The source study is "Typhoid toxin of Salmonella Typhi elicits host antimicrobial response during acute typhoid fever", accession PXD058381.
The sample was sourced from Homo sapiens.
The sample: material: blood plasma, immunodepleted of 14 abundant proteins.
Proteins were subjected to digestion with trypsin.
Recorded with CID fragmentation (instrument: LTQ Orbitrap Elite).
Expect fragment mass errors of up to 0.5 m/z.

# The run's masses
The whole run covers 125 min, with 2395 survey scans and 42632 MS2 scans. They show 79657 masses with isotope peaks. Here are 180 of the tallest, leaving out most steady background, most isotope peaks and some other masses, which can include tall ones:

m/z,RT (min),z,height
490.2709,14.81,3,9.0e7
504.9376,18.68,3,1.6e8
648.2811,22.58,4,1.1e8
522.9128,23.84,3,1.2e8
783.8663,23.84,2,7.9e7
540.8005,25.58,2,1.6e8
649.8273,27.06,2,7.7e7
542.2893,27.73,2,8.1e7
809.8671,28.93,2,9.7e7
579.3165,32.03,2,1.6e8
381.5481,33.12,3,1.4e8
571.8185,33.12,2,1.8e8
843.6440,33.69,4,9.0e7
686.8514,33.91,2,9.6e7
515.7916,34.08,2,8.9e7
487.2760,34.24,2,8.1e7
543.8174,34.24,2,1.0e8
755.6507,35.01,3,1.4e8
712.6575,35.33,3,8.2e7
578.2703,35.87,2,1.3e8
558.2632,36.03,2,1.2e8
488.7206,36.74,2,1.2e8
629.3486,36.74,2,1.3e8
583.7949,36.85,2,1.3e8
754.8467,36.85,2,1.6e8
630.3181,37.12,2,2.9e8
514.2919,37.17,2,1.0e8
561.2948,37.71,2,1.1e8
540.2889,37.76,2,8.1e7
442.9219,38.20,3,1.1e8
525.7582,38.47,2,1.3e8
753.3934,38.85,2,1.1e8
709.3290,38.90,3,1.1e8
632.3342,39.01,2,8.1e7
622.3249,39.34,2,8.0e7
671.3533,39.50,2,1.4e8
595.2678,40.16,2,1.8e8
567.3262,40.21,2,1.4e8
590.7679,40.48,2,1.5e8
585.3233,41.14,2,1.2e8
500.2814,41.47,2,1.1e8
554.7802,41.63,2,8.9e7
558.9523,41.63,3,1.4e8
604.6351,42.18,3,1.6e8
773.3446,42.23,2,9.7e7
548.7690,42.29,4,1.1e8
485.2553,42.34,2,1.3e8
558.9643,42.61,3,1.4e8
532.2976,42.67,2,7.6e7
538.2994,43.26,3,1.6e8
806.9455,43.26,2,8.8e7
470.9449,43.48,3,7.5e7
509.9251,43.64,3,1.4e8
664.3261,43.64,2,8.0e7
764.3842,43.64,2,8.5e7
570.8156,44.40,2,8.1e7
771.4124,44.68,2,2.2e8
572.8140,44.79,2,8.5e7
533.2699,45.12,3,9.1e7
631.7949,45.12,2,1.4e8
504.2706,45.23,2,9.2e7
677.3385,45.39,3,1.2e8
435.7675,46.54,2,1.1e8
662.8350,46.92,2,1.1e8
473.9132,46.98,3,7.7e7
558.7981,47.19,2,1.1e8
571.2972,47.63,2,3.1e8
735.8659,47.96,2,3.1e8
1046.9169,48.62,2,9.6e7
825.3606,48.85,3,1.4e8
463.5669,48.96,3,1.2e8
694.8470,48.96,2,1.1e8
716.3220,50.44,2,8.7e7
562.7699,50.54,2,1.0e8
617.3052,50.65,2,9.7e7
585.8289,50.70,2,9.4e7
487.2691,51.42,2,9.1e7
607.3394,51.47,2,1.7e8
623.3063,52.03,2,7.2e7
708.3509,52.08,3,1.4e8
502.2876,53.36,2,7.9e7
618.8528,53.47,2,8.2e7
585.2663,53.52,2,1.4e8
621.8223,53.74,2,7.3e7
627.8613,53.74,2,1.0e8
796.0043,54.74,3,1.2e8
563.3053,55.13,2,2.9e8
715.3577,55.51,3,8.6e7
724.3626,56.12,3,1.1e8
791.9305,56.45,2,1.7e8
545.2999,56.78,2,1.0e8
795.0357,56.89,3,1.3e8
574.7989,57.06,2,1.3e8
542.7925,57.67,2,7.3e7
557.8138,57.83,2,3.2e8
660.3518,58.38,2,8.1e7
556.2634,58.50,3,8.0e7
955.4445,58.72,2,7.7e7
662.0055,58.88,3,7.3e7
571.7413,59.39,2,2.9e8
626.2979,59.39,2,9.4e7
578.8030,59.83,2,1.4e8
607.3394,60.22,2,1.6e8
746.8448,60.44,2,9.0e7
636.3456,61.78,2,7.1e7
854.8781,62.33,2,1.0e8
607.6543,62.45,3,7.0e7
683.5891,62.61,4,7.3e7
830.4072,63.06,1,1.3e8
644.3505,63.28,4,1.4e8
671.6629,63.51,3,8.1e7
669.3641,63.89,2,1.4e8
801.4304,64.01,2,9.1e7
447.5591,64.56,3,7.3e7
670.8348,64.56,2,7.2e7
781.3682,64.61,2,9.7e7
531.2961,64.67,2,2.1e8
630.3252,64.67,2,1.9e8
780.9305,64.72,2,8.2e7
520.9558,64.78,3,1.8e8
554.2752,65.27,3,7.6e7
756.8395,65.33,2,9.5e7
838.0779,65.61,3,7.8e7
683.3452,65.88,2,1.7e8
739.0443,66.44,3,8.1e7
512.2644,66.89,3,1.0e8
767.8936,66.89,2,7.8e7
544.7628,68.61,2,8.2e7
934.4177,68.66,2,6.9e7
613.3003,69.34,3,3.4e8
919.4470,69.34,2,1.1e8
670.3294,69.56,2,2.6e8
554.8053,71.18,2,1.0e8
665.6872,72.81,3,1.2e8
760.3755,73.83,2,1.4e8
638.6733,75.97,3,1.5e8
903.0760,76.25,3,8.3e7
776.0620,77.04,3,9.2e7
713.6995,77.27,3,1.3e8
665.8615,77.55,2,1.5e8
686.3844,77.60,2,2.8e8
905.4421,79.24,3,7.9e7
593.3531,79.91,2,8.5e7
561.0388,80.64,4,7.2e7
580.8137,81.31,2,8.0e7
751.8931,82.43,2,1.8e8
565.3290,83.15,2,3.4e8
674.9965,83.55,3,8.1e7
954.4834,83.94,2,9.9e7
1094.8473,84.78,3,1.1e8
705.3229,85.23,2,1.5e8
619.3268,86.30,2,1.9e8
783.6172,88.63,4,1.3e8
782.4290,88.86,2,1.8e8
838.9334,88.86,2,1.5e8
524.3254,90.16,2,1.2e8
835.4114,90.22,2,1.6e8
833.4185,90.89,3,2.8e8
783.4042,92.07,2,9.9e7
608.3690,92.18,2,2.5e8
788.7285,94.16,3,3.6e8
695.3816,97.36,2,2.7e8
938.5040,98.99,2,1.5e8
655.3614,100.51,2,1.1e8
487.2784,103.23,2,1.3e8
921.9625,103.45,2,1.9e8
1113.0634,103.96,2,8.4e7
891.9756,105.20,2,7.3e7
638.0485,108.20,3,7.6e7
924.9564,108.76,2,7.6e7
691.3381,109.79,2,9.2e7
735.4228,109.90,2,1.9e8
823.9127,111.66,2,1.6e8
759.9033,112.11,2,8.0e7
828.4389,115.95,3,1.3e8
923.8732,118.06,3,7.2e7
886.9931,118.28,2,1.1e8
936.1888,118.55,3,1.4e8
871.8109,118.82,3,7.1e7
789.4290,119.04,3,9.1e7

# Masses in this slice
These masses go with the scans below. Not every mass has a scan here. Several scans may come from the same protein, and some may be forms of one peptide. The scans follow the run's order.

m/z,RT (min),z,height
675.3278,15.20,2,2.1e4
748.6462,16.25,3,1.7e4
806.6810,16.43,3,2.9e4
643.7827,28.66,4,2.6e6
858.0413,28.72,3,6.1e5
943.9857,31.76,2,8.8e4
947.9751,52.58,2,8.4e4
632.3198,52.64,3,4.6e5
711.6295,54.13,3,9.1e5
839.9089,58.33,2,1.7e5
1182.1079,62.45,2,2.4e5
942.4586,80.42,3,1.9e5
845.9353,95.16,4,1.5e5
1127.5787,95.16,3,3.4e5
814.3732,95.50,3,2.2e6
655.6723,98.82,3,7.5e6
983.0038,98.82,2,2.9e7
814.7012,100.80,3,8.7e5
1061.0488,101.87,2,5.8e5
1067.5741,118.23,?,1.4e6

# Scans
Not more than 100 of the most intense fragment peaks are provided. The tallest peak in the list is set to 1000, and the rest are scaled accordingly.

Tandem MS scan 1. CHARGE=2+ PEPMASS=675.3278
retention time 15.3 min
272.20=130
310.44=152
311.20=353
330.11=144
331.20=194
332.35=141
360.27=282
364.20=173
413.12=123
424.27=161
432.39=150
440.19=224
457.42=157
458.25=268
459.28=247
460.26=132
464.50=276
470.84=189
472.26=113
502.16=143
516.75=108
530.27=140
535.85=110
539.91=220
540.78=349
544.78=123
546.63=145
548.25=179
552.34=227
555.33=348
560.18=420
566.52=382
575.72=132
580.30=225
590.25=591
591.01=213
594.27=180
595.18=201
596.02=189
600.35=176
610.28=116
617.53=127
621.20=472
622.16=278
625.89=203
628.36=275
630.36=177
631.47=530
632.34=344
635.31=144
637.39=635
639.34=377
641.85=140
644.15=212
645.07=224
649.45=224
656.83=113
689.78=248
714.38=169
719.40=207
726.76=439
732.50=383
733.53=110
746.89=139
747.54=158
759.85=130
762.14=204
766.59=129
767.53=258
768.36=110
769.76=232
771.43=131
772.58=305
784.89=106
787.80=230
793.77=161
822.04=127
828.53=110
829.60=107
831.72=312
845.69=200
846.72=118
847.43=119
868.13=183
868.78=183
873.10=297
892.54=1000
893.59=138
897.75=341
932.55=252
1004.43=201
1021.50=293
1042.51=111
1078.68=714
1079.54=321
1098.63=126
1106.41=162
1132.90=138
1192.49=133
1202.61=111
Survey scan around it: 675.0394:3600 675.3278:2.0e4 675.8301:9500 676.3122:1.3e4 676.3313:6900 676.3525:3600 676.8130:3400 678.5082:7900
Peptide: (fo)-AATGEC(cam)TATVGKR
Certainty: very likely, 90%
Close rivals: none found
Annotation: 360.27 = y3, 631.47 = y6, 732.50 = y7, 892.54 = y8, 1021.50 = y9, 1078.68 = y10, 625.89 = y12^2, 272.20 = b3, 458.25 = b5, 719.40 = b7, 311.20 = b4-18, 440.19 = b5-18, 733.53 = y7 M+1, 893.59 = y8 M+1, 1079.54 = y10 M+1

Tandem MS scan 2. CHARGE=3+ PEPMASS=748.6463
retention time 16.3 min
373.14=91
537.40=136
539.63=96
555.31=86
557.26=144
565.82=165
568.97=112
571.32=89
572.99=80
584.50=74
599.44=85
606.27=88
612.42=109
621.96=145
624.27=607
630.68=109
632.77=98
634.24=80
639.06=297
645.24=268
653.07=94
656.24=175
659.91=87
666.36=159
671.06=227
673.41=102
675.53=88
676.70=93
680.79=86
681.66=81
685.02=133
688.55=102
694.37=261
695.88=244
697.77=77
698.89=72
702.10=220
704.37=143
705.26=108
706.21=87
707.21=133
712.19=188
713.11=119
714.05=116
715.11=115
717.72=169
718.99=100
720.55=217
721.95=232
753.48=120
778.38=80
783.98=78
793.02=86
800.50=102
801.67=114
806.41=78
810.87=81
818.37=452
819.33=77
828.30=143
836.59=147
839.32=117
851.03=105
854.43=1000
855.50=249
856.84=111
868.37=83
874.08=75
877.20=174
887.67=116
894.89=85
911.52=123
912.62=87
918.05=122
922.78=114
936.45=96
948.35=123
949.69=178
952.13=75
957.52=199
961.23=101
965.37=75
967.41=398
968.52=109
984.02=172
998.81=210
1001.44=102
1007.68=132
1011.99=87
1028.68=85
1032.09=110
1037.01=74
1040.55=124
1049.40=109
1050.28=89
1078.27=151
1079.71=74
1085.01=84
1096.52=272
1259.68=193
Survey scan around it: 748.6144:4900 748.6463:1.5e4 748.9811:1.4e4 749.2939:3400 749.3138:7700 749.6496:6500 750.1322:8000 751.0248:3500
Peptide: ETTC(cam)S(-h2o)KESNEELTESC(cam)ETK
Certainty: long shot, 25%
Close rivals: ETTC(cam)SKE(-h2o)SNEELTESC(cam)ETK (long shot, 25%); ETTC(cam)SKES(-h2o)NEELTESC(cam)ETK (long shot, 15%); ETT(-h2o)C(cam)SKESNEELTESC(cam)ETK (long shot, 10%); other (long shot, 25%)
Same sequence; the site is what is uncertain.
Annotation (first sequence): 537.40 = y4, 624.27 = y5, 753.48 = y6, 854.43 = y7, 967.41 = y8, 1096.52 = y9, 778.38 = y13^2, 877.20 = y15^2, 1007.68 = y17^2, 818.37 = b7, 695.88 = b12^2, 810.87 = b14^2, 606.27 = y5-18, 1001.44 = b9-18, 819.33 = b7 M+1, 855.50 = y7 M+1, 968.52 = y8 M+1

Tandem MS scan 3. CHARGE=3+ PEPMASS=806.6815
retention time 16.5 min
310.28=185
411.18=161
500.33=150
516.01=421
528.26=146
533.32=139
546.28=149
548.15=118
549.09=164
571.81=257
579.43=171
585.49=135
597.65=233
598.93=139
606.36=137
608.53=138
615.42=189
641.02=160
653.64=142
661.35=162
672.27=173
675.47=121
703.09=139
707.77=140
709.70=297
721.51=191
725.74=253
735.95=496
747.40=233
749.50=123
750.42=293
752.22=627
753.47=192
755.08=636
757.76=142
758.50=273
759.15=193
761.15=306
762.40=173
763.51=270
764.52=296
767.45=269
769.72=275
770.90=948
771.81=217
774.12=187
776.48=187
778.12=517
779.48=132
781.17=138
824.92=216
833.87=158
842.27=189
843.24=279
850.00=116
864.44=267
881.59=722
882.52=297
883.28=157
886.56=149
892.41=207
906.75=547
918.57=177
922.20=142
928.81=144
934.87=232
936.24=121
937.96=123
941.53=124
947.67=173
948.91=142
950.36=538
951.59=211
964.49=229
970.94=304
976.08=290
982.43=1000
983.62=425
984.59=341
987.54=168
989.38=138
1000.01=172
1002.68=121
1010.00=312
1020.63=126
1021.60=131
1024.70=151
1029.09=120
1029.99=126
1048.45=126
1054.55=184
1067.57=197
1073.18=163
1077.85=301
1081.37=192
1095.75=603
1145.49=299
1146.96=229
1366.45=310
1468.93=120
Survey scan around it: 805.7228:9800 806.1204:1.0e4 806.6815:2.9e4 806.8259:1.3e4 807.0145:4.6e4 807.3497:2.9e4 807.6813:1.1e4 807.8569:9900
Peptide: (fo)-ETTC(cam)SKESNEELTESC(cam)ETKK
Certainty: toss-up, 55%
Close rivals: ET(fo)TC(cam)SKESNEELTESC(cam)ETKK (long shot, 15%); ETT(fo)C(cam)SKESNEELTESC(cam)ETKK (long shot, 15%)
Same sequence; the site is what is uncertain.
Annotation (first sequence): 752.22 = y6, 881.59 = y7, 982.43 = y8, 1095.75 = y9, 778.12 = y13^2, 906.75 = y15^2, 950.36 = y16^2, 1029.99 = y17^2, 864.44 = b7, 533.32 = b9^2, 964.49 = y8-18, 1048.45 = b9-17, 882.52 = y7 M+1, 983.62 = y8 M+1

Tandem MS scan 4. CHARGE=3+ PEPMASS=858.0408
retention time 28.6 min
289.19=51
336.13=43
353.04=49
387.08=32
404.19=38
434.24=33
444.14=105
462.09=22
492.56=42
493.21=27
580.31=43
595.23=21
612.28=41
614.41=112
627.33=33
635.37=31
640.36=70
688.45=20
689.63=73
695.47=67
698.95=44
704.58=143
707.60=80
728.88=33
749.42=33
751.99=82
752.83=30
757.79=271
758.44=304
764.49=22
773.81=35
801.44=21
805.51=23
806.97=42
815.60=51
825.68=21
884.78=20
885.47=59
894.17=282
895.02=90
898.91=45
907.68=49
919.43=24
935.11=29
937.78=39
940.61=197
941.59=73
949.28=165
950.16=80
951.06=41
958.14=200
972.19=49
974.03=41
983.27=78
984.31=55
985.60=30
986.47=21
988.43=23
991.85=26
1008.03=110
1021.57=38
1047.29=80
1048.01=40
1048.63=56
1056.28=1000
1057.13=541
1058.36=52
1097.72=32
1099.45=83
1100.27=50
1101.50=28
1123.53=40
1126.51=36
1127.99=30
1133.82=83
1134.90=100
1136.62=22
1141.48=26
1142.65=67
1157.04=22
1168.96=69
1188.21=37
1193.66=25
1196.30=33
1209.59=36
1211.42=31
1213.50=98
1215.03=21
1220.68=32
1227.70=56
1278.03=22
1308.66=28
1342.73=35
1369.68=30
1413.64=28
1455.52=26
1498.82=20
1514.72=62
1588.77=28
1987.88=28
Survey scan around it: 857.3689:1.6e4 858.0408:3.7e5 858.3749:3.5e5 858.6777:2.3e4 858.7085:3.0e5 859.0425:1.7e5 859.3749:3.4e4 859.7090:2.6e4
Peptide: EGDC(cam)PVQSGKTWQDC(cam)EYKDAAK
Certainty: near certain, 99%
Close rivals: none found
Annotation: 289.19 = y3, 404.19 = y4, 695.47 = y6, 1099.45 = y9, 1227.70 = y10, 614.41 = y10^2, 1413.64 = y11, 707.60 = y11^2, 1514.72 = y12, 894.17 = y15^2, 958.14 = y16^2, 1056.28 = y18^2, 704.58 = y18^3, 1193.66 = y20^2, 462.09 = b4, 580.31 = b11^2, 1588.77 = b14, 1209.59 = y10-18, 1047.29 = y18-18^2, 444.14 = b4-18, 1141.48 = b11-18, 757.79 = y12^2 or y19^3, 949.28 = y16-18^2 or y16-17^2, 1133.82 = b19-18^2 or b19-17^2, 1100.27 = y9 M+1

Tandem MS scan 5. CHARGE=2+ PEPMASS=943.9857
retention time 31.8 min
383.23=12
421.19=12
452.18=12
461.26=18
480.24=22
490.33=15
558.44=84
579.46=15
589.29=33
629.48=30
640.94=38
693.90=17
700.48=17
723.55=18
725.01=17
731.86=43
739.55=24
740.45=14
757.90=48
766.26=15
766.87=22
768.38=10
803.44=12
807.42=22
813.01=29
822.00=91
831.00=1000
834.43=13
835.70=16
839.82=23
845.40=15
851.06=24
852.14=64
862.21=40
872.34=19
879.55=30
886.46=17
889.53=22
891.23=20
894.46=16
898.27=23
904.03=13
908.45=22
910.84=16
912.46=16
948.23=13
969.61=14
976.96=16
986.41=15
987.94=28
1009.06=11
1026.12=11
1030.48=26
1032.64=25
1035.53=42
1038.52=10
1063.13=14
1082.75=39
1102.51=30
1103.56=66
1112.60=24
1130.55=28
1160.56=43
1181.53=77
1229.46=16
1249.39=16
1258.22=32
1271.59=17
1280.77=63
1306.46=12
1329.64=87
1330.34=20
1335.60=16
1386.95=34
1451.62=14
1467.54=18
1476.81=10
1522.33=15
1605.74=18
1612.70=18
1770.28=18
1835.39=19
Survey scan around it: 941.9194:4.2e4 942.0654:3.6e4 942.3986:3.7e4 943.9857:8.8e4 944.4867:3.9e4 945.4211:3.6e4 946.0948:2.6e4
Peptide: (pyro)-QDPPSVVVTSHQAPGEKK
Certainty: near certain, 99%
Close rivals: none found
Annotation: 558.44 = y5, 629.48 = y6, 1082.75 = y10, 1181.53 = y11, 1280.77 = y12, 640.94 = y12^2, 831.00 = y16^2, 1130.55 = b11, 1329.64 = b13, 739.55 = y7-18, 822.00 = y16-18^2, 879.55 = y17-18^2, 589.29 = b6-18, 889.53 = b9-17, 1112.60 = b11-18, 480.24 = a5

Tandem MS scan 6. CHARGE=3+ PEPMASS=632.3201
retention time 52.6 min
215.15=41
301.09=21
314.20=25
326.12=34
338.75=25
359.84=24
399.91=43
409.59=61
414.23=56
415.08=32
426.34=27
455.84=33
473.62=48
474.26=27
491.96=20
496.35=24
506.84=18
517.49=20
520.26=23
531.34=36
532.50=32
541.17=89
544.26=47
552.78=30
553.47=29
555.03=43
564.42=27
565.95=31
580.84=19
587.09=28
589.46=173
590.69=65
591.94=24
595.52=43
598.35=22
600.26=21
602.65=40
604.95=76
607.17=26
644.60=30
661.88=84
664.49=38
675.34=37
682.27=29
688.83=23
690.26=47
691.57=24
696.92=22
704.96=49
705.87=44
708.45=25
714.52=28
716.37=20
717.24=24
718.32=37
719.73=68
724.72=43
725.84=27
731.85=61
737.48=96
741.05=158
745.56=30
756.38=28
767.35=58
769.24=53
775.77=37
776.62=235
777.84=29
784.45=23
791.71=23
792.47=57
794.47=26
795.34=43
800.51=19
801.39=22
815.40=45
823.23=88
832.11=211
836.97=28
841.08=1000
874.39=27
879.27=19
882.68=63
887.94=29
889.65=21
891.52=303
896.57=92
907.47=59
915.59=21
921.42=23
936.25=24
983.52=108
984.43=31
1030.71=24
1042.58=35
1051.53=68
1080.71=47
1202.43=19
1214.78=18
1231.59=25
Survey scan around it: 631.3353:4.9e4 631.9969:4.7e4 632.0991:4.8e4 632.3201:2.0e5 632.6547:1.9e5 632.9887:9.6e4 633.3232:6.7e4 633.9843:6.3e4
Peptide: ITEATKTVGSDTFYSFK
Certainty: near certain, 99%
Close rivals: none found
Annotation: 544.26 = y4, 907.47 = y7, 1051.53 = y9, 741.05 = y13^2, 776.62 = y14^2, 841.08 = y15^2, 891.52 = y16^2, 215.15 = b2, 745.56 = b7, 832.11 = y15-18^2

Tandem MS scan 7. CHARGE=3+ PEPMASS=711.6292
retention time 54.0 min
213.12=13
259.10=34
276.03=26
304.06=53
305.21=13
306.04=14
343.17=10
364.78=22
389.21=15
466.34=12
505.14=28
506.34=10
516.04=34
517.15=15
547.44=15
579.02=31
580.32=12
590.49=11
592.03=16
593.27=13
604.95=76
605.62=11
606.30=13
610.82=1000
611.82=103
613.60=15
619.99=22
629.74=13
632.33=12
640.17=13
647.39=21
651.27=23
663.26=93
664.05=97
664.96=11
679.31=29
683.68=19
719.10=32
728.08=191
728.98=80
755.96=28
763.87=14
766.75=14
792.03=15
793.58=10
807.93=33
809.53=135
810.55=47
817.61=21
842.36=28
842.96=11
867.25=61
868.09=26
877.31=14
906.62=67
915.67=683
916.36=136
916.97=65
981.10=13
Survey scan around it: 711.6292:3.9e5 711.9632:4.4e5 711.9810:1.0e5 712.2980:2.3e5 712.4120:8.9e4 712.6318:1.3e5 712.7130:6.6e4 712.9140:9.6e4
Peptide: C(pyrocam)C(cam)PDYESFC(cam)AEVKDNKK
Certainty: very likely, 90%
Close rivals: none found
Annotation: 619.99 = y10^2, 728.08 = y12^2, 809.53 = y13^2, 915.67 = y15^2, 610.82 = y15^3, 304.06 = b2, 516.04 = b4, 679.31 = b5, 842.36 = y7-18, 276.03 = a2, 663.26 = y11^2 or b16^3, 517.15 = b4 M+1

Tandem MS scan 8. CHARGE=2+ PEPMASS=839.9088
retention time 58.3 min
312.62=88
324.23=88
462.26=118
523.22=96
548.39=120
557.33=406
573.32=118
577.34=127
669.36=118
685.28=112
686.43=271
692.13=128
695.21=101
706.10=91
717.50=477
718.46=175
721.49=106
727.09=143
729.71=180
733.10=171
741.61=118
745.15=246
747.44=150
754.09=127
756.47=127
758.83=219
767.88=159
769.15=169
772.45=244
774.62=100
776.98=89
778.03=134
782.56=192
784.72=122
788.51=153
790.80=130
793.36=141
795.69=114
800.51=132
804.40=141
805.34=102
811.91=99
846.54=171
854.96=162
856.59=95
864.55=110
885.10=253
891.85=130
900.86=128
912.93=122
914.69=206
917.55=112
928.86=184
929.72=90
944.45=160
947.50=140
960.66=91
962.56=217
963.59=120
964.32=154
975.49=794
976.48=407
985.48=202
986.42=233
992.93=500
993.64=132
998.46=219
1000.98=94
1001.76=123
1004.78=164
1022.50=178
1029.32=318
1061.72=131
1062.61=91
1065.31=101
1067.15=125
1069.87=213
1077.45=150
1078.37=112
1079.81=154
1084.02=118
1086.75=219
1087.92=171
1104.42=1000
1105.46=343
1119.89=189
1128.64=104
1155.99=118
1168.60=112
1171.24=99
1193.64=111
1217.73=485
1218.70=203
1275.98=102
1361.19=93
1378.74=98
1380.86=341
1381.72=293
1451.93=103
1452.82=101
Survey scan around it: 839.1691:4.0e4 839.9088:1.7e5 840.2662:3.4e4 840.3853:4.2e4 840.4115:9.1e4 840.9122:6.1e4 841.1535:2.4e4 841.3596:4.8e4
Peptide: (fo)-AKAYLEEEC(cam)PATLR
Certainty: likely, 70%
Close rivals: AK(fo)AYLEEEC(cam)PATLR (long shot, 15%); other (long shot, 15%)
Same sequence; the site is what is uncertain.
Annotation (first sequence): 557.33 = y5, 717.50 = y6, 846.54 = y7, 975.49 = y8, 1104.42 = y9, 1217.73 = y10, 1380.86 = y11, 1451.93 = y12, 462.26 = b4, 962.56 = b8, 686.43 = b6-18, 944.45 = b8-18, 718.46 = y6 M+1, 963.59 = b8 M+1, 976.48 = y8 M+1, 1105.46 = y9 M+1, 1218.70 = y10 M+1, 1381.72 = y11 M+1, 1452.82 = y12 M+1

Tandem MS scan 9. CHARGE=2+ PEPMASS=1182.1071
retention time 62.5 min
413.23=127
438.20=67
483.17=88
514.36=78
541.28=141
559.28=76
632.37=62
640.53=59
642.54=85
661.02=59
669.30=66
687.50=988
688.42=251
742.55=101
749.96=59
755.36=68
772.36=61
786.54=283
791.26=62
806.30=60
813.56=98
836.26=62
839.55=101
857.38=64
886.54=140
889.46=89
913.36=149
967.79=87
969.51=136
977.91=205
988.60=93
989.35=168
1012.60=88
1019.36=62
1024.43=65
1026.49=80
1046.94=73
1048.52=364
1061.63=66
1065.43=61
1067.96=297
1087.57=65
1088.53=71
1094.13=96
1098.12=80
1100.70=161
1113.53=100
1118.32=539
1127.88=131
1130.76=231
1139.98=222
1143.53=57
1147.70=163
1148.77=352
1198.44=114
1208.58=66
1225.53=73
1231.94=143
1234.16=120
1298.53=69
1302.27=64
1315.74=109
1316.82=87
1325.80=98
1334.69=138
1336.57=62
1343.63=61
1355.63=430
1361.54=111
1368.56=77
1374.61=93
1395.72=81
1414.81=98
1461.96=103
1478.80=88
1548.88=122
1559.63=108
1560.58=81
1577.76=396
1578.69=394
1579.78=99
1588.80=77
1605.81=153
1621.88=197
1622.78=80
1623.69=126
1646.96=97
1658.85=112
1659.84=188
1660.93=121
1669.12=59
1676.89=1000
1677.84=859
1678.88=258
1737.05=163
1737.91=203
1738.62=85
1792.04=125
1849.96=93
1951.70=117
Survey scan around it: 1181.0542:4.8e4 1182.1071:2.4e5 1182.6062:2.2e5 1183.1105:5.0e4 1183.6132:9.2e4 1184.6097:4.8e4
Peptide: KLGQSLDC(cam)NAEVYVVPWEKK
Certainty: near certain, 99%
Close rivals: none found
Annotation: 687.50 = y5, 786.54 = y6, 1048.52 = y8, 1147.70 = y9, 1461.96 = y12, 1621.88 = y13, 1849.96 = y15, 1061.63 = y18^2, 1118.32 = y19^2, 514.36 = b5, 742.55 = b7, 1087.57 = b10, 1315.74 = b12, 1478.80 = b13, 1577.76 = b14, 1676.89 = b15, 1130.76 = y9-17, 1298.53 = b12-17, 1658.85 = b15-18, 1659.84 = b15-17, 988.60 = a9, 688.42 = y5 M+1, 1316.82 = b12 M+1, 1578.69 = b14 M+1, 1622.78 = y13 M+1, 1660.93 = b15-17 M+1, 1677.84 = b15 M+1

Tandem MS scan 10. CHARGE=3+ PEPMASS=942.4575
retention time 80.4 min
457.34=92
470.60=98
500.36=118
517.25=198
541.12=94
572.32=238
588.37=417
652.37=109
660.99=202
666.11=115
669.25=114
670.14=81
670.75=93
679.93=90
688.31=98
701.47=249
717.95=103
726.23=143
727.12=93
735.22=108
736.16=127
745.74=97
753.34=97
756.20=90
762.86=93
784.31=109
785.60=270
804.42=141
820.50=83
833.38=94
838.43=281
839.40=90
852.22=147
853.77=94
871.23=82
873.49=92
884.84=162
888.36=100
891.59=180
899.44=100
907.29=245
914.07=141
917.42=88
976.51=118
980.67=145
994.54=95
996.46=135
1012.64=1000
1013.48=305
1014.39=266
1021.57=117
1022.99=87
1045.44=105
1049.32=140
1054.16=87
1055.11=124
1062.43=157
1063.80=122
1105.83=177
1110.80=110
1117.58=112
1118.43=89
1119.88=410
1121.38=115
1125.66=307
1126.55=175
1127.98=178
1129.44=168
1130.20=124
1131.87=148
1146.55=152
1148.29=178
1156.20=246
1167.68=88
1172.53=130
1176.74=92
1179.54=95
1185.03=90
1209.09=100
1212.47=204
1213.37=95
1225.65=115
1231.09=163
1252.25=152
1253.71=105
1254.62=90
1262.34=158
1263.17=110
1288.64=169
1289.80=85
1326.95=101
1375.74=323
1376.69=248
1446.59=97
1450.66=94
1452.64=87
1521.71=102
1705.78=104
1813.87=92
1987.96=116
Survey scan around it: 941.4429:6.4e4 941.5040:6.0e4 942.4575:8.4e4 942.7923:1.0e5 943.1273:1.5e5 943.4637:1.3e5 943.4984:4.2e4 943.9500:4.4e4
Peptide: NWRDPDQTD(-h2o)GLGLSYLSSHIANVER
Certainty: likely, 75%
Close rivals: NWRDPDQT(-h2o)DGLGLSYLSSHIANVER (long shot, 10%)
Same sequence; the site is what is uncertain.
Annotation (first sequence): 517.25 = y4, 588.37 = y5, 701.47 = y6, 838.43 = y7, 1012.64 = y9, 1125.66 = y10, 1288.64 = y11, 1375.74 = y12, 688.31 = y12^2, 1021.57 = y19^2, 1185.03 = y22^2, 457.34 = b3, 572.32 = b4, 784.31 = b6, 1450.66 = b13, 726.23 = b13^2, 1813.87 = b16, 1987.96 = b18, 1119.88 = b20^2, 820.50 = y7-18, 652.37 = b5-17, 996.46 = b8-17, 1054.16 = b19-18^2, 669.25 = b12^2 or b5, 907.29 = y17^2 or b16^2, 994.54 = b18^2 or y9-18, 839.40 = y7 M+1, 1126.55 = y10 M+1, 1289.80 = y11 M+1, 1376.69 = y12 M+1

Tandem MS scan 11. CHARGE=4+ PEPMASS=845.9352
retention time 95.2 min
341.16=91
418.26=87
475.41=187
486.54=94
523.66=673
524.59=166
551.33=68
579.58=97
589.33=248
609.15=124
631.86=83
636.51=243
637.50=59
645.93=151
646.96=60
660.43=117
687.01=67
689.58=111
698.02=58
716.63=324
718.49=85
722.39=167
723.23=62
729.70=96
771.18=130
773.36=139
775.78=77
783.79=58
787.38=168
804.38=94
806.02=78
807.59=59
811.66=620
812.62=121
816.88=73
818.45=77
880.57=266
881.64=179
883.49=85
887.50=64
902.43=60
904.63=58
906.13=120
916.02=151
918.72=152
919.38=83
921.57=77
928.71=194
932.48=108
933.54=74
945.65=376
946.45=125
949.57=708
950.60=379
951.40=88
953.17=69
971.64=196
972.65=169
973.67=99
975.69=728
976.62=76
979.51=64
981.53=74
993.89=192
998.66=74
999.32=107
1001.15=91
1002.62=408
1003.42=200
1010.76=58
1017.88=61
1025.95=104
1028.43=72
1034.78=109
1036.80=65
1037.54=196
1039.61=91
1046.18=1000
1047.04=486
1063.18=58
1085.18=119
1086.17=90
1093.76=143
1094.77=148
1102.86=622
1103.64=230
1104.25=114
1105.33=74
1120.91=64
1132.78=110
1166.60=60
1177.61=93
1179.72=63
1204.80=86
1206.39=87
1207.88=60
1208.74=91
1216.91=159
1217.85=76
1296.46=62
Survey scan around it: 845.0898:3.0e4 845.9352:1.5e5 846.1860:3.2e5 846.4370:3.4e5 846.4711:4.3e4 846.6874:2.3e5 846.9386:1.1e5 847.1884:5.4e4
Peptide: VPNQGIIINPMLSDETNIC(cam)N(deam)GKPVDGLTTLR
Certainty: very likely, 90%
Close rivals: none found
Annotation: 660.43 = y6, 971.64 = y9, 486.54 = y9^2, 636.51 = y12^2, 716.63 = y13^2, 880.57 = y16^2, 1002.62 = y18^2, 1046.18 = y19^2, 1102.86 = y20^2, 1216.91 = y22^2, 722.39 = b7, 949.57 = b9, 1177.61 = b11, 975.69 = b18^2, 818.45 = b8-17, 932.48 = b9-17, 1104.25 = b20-18^2, 1132.78 = b21-18^2, 811.66 = b15^2 or y22^3, 723.23 = b7 M+1, 933.54 = b9-17 M+1, 950.60 = b9 M+1

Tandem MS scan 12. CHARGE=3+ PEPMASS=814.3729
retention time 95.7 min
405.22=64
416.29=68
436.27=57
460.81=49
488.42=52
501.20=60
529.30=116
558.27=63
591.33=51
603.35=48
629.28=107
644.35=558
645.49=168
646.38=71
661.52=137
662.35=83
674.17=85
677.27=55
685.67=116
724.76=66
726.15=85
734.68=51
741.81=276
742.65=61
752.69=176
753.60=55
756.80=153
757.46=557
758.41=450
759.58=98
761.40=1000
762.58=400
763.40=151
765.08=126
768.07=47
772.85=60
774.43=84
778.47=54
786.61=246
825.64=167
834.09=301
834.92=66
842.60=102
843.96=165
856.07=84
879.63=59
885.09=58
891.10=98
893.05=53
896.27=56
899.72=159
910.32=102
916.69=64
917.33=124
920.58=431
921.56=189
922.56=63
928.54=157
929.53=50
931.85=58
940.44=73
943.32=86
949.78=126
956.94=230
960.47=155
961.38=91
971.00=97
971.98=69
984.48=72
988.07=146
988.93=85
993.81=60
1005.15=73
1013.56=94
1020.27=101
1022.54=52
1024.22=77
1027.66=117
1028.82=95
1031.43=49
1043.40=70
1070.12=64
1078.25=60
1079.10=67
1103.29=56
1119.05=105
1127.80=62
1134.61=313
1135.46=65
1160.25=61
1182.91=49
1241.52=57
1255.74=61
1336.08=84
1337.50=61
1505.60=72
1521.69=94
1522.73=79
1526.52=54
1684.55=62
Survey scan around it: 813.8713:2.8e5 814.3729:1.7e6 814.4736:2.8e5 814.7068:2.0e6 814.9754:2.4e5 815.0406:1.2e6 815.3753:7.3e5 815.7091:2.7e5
Peptide: SLWNGDTGEC(cam)TDNAYIDIQLR
Certainty: near certain, 99%
Close rivals: none found
Annotation: 416.29 = y3, 529.30 = y4, 644.35 = y5, 757.46 = y6, 920.58 = y7, 460.81 = y7^2, 661.52 = y11^2, 741.81 = y12^2, 885.09 = y15^2, 971.00 = y17^2, 501.20 = b4, 558.27 = b5, 774.43 = b7, 960.47 = b9, 726.15 = b13^2, 1521.69 = b14, 761.40 = b14^2, 1684.55 = b15, 899.72 = b16^2, 956.94 = b17^2, 1013.56 = b18^2, 825.64 = y14-18^2, 943.32 = b9-17, 834.09 = b15-18^2 or y14^2, 645.49 = y5 M+1, 921.56 = y7 M+1, 961.38 = b9 M+1, 1522.73 = b14 M+1

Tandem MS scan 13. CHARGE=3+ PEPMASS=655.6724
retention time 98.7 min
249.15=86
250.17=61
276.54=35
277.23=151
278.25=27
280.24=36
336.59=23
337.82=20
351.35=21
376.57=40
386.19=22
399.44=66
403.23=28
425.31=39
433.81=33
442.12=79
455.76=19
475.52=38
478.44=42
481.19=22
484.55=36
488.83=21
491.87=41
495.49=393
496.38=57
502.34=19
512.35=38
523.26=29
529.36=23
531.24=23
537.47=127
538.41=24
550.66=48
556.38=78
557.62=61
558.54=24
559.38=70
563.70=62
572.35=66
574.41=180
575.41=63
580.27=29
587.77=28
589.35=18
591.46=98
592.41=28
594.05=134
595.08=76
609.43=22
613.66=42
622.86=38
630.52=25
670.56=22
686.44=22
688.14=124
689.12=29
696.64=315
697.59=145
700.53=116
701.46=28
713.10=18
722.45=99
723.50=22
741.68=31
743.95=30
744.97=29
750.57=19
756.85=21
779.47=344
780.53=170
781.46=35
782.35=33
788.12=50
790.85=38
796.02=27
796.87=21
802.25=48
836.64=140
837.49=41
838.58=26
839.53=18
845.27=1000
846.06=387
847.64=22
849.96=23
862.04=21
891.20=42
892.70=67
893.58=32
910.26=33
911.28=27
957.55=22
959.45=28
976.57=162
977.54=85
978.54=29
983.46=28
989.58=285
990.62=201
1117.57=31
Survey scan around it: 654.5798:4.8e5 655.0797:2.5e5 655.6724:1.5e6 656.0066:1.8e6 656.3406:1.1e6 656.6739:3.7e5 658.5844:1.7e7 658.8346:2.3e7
Peptide: IYPTVNC(cam)QPLGMISLMK
Certainty: near certain, 99%
Close rivals: none found
Annotation: 591.46 = y5, 722.45 = y6, 779.47 = y7, 989.58 = y9, 495.49 = y9^2, 1117.57 = y10, 559.38 = y10^2, 696.64 = y12^2, 845.27 = y15^2, 277.23 = b2, 574.41 = b5, 976.57 = b8, 537.47 = b9^2, 594.05 = b10^2, 556.38 = b5-18, 249.15 = a2, 688.14 = b12^2 or y12-17^2, 575.41 = b5 M+1, 592.41 = y5 M+1, 723.50 = y6 M+1, 780.53 = y7 M+1, 977.54 = b8 M+1, 990.62 = y9 M+1

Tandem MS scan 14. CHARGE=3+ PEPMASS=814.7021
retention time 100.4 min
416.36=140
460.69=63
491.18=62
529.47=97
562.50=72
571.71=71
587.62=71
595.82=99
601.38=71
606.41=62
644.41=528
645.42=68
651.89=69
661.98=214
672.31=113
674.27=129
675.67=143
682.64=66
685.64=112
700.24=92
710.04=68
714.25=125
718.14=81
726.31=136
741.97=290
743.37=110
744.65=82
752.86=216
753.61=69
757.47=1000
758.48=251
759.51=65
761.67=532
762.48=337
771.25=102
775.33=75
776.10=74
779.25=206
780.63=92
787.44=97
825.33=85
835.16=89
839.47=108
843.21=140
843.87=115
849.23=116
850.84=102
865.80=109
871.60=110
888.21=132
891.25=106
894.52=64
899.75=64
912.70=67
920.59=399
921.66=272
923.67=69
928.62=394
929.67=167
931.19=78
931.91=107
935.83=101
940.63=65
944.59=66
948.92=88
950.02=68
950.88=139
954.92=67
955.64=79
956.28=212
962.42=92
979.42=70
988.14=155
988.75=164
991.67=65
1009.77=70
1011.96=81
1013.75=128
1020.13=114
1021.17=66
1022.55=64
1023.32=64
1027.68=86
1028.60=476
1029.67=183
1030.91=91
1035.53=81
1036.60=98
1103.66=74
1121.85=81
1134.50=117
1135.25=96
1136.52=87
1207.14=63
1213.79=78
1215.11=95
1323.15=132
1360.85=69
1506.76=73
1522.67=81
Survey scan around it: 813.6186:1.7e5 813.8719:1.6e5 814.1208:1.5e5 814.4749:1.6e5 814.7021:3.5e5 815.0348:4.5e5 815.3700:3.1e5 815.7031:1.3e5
Against scan 12, this peptide measures about 0.99 Da heavier. Shared peaks include that scan's b13^2, b14^2, y3, y4, y5, y6 and y7.
Peptide: SLWN(deam)GDTGEC(cam)TDNAYIDIQLR
Certainty: very likely, 90%
Close rivals: SLWNGDTGEC(cam)TDN(deam)AYIDIQLR (long shot, 5%)
Same sequence; the site is what is uncertain.
Annotation (first sequence): 416.36 = y3, 529.47 = y4, 644.41 = y5, 757.47 = y6, 920.59 = y7, 991.67 = y8, 1028.60 = y18^2, 1121.85 = y19^2, 674.27 = b6, 775.33 = b7, 726.31 = b13^2, 1522.67 = b14, 761.67 = b14^2, 1134.50 = b20^2, 752.86 = b14-18^2, 645.42 = y5 M+1, 758.48 = y6 M+1, 921.66 = y7 M+1

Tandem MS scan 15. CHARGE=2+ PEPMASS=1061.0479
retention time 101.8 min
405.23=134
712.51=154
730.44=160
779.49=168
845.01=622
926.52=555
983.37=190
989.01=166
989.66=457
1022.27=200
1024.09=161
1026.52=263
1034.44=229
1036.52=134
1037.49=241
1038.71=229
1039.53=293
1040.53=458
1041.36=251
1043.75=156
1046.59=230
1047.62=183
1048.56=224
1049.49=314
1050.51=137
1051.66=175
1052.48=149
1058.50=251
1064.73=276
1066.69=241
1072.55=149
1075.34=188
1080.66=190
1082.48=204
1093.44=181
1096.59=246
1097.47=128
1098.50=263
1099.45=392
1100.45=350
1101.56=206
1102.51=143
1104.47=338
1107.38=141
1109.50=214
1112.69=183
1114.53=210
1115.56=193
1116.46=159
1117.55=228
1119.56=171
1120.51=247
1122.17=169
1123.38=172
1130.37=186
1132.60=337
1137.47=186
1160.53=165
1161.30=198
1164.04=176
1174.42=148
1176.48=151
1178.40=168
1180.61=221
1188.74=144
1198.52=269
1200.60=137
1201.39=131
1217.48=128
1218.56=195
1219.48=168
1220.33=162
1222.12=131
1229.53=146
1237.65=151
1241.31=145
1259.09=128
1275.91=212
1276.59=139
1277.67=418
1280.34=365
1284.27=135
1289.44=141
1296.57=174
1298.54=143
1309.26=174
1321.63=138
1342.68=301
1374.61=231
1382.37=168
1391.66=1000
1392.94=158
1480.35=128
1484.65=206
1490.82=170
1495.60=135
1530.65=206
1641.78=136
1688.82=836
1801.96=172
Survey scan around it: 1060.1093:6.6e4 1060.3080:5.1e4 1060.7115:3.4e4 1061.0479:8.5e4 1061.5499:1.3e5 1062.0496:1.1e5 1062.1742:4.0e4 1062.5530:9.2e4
Peptide: not identified

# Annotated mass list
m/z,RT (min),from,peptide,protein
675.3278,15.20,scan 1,(fo)-AATGEC(cam)TATVGKR,KNG1
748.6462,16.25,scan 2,ETTC(cam)S(-h2o)KESNEELTESC(cam)ETK (only a guess),"KNG1, if the peptide is right"
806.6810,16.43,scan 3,(fo)-ETTC(cam)SKESNEELTESC(cam)ETKK (site uncertain),KNG1
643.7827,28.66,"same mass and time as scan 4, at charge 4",EGDC(cam)PVQSGKTWQDC(cam)EYKDAAK,KNG1
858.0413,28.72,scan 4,EGDC(cam)PVQSGKTWQDC(cam)EYKDAAK,KNG1
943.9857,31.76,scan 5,(pyro)-QDPPSVVVTSHQAPGEKK,AZGP1
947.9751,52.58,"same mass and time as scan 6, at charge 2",ITEATKTVGSDTFYSFK,KNG1
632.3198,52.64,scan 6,ITEATKTVGSDTFYSFK,KNG1
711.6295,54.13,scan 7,C(pyrocam)C(cam)PDYESFC(cam)AEVKDNKK,a variant or close relative of PRG4
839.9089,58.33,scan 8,(fo)-AKAYLEEEC(cam)PATLR (site uncertain),AZGP1
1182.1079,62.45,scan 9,KLGQSLDC(cam)NAEVYVVPWEKK,KNG1
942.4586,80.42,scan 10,NWRDPDQTD(-h2o)GLGLSYLSSHIANVER (site uncertain),GSN
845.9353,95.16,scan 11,VPNQGIIINPMLSDETNIC(cam)N(deam)GKPVDGLTTLR,PRG4
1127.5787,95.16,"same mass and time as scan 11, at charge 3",VPNQGIIINPMLSDETNIC(cam)N(deam)GKPVDGLTTLR,PRG4
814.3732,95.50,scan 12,SLWNGDTGEC(cam)TDNAYIDIQLR,KNG1
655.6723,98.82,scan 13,IYPTVNC(cam)QPLGMISLMK,KNG1
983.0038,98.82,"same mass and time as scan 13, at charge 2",IYPTVNC(cam)QPLGMISLMK,KNG1
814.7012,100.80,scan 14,SLWN(deam)GDTGEC(cam)TDNAYIDIQLR (site uncertain),KNG1
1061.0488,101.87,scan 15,unassigned,-
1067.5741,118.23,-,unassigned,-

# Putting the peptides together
- Scans 1, 3, 4, 6, 9, 12, 13 and 14: 7 peptides of Kininogen-1 (KNG1, P01042). These scans cover residues 59-75, 80-114, 220-240 and 325-380 of its 644 residues. Scan 2 may belong here too.
- Scans 5 and 8: 2 peptides of Zinc-alpha-2-glycoprotein (AZGP1, P25311). These scans cover residues 178-191 and 204-221 of its 298 residues.
- Scans 7 and 11: 2 peptides of Proteoglycan 4 (PRG4, Q92954) or of its close relatives.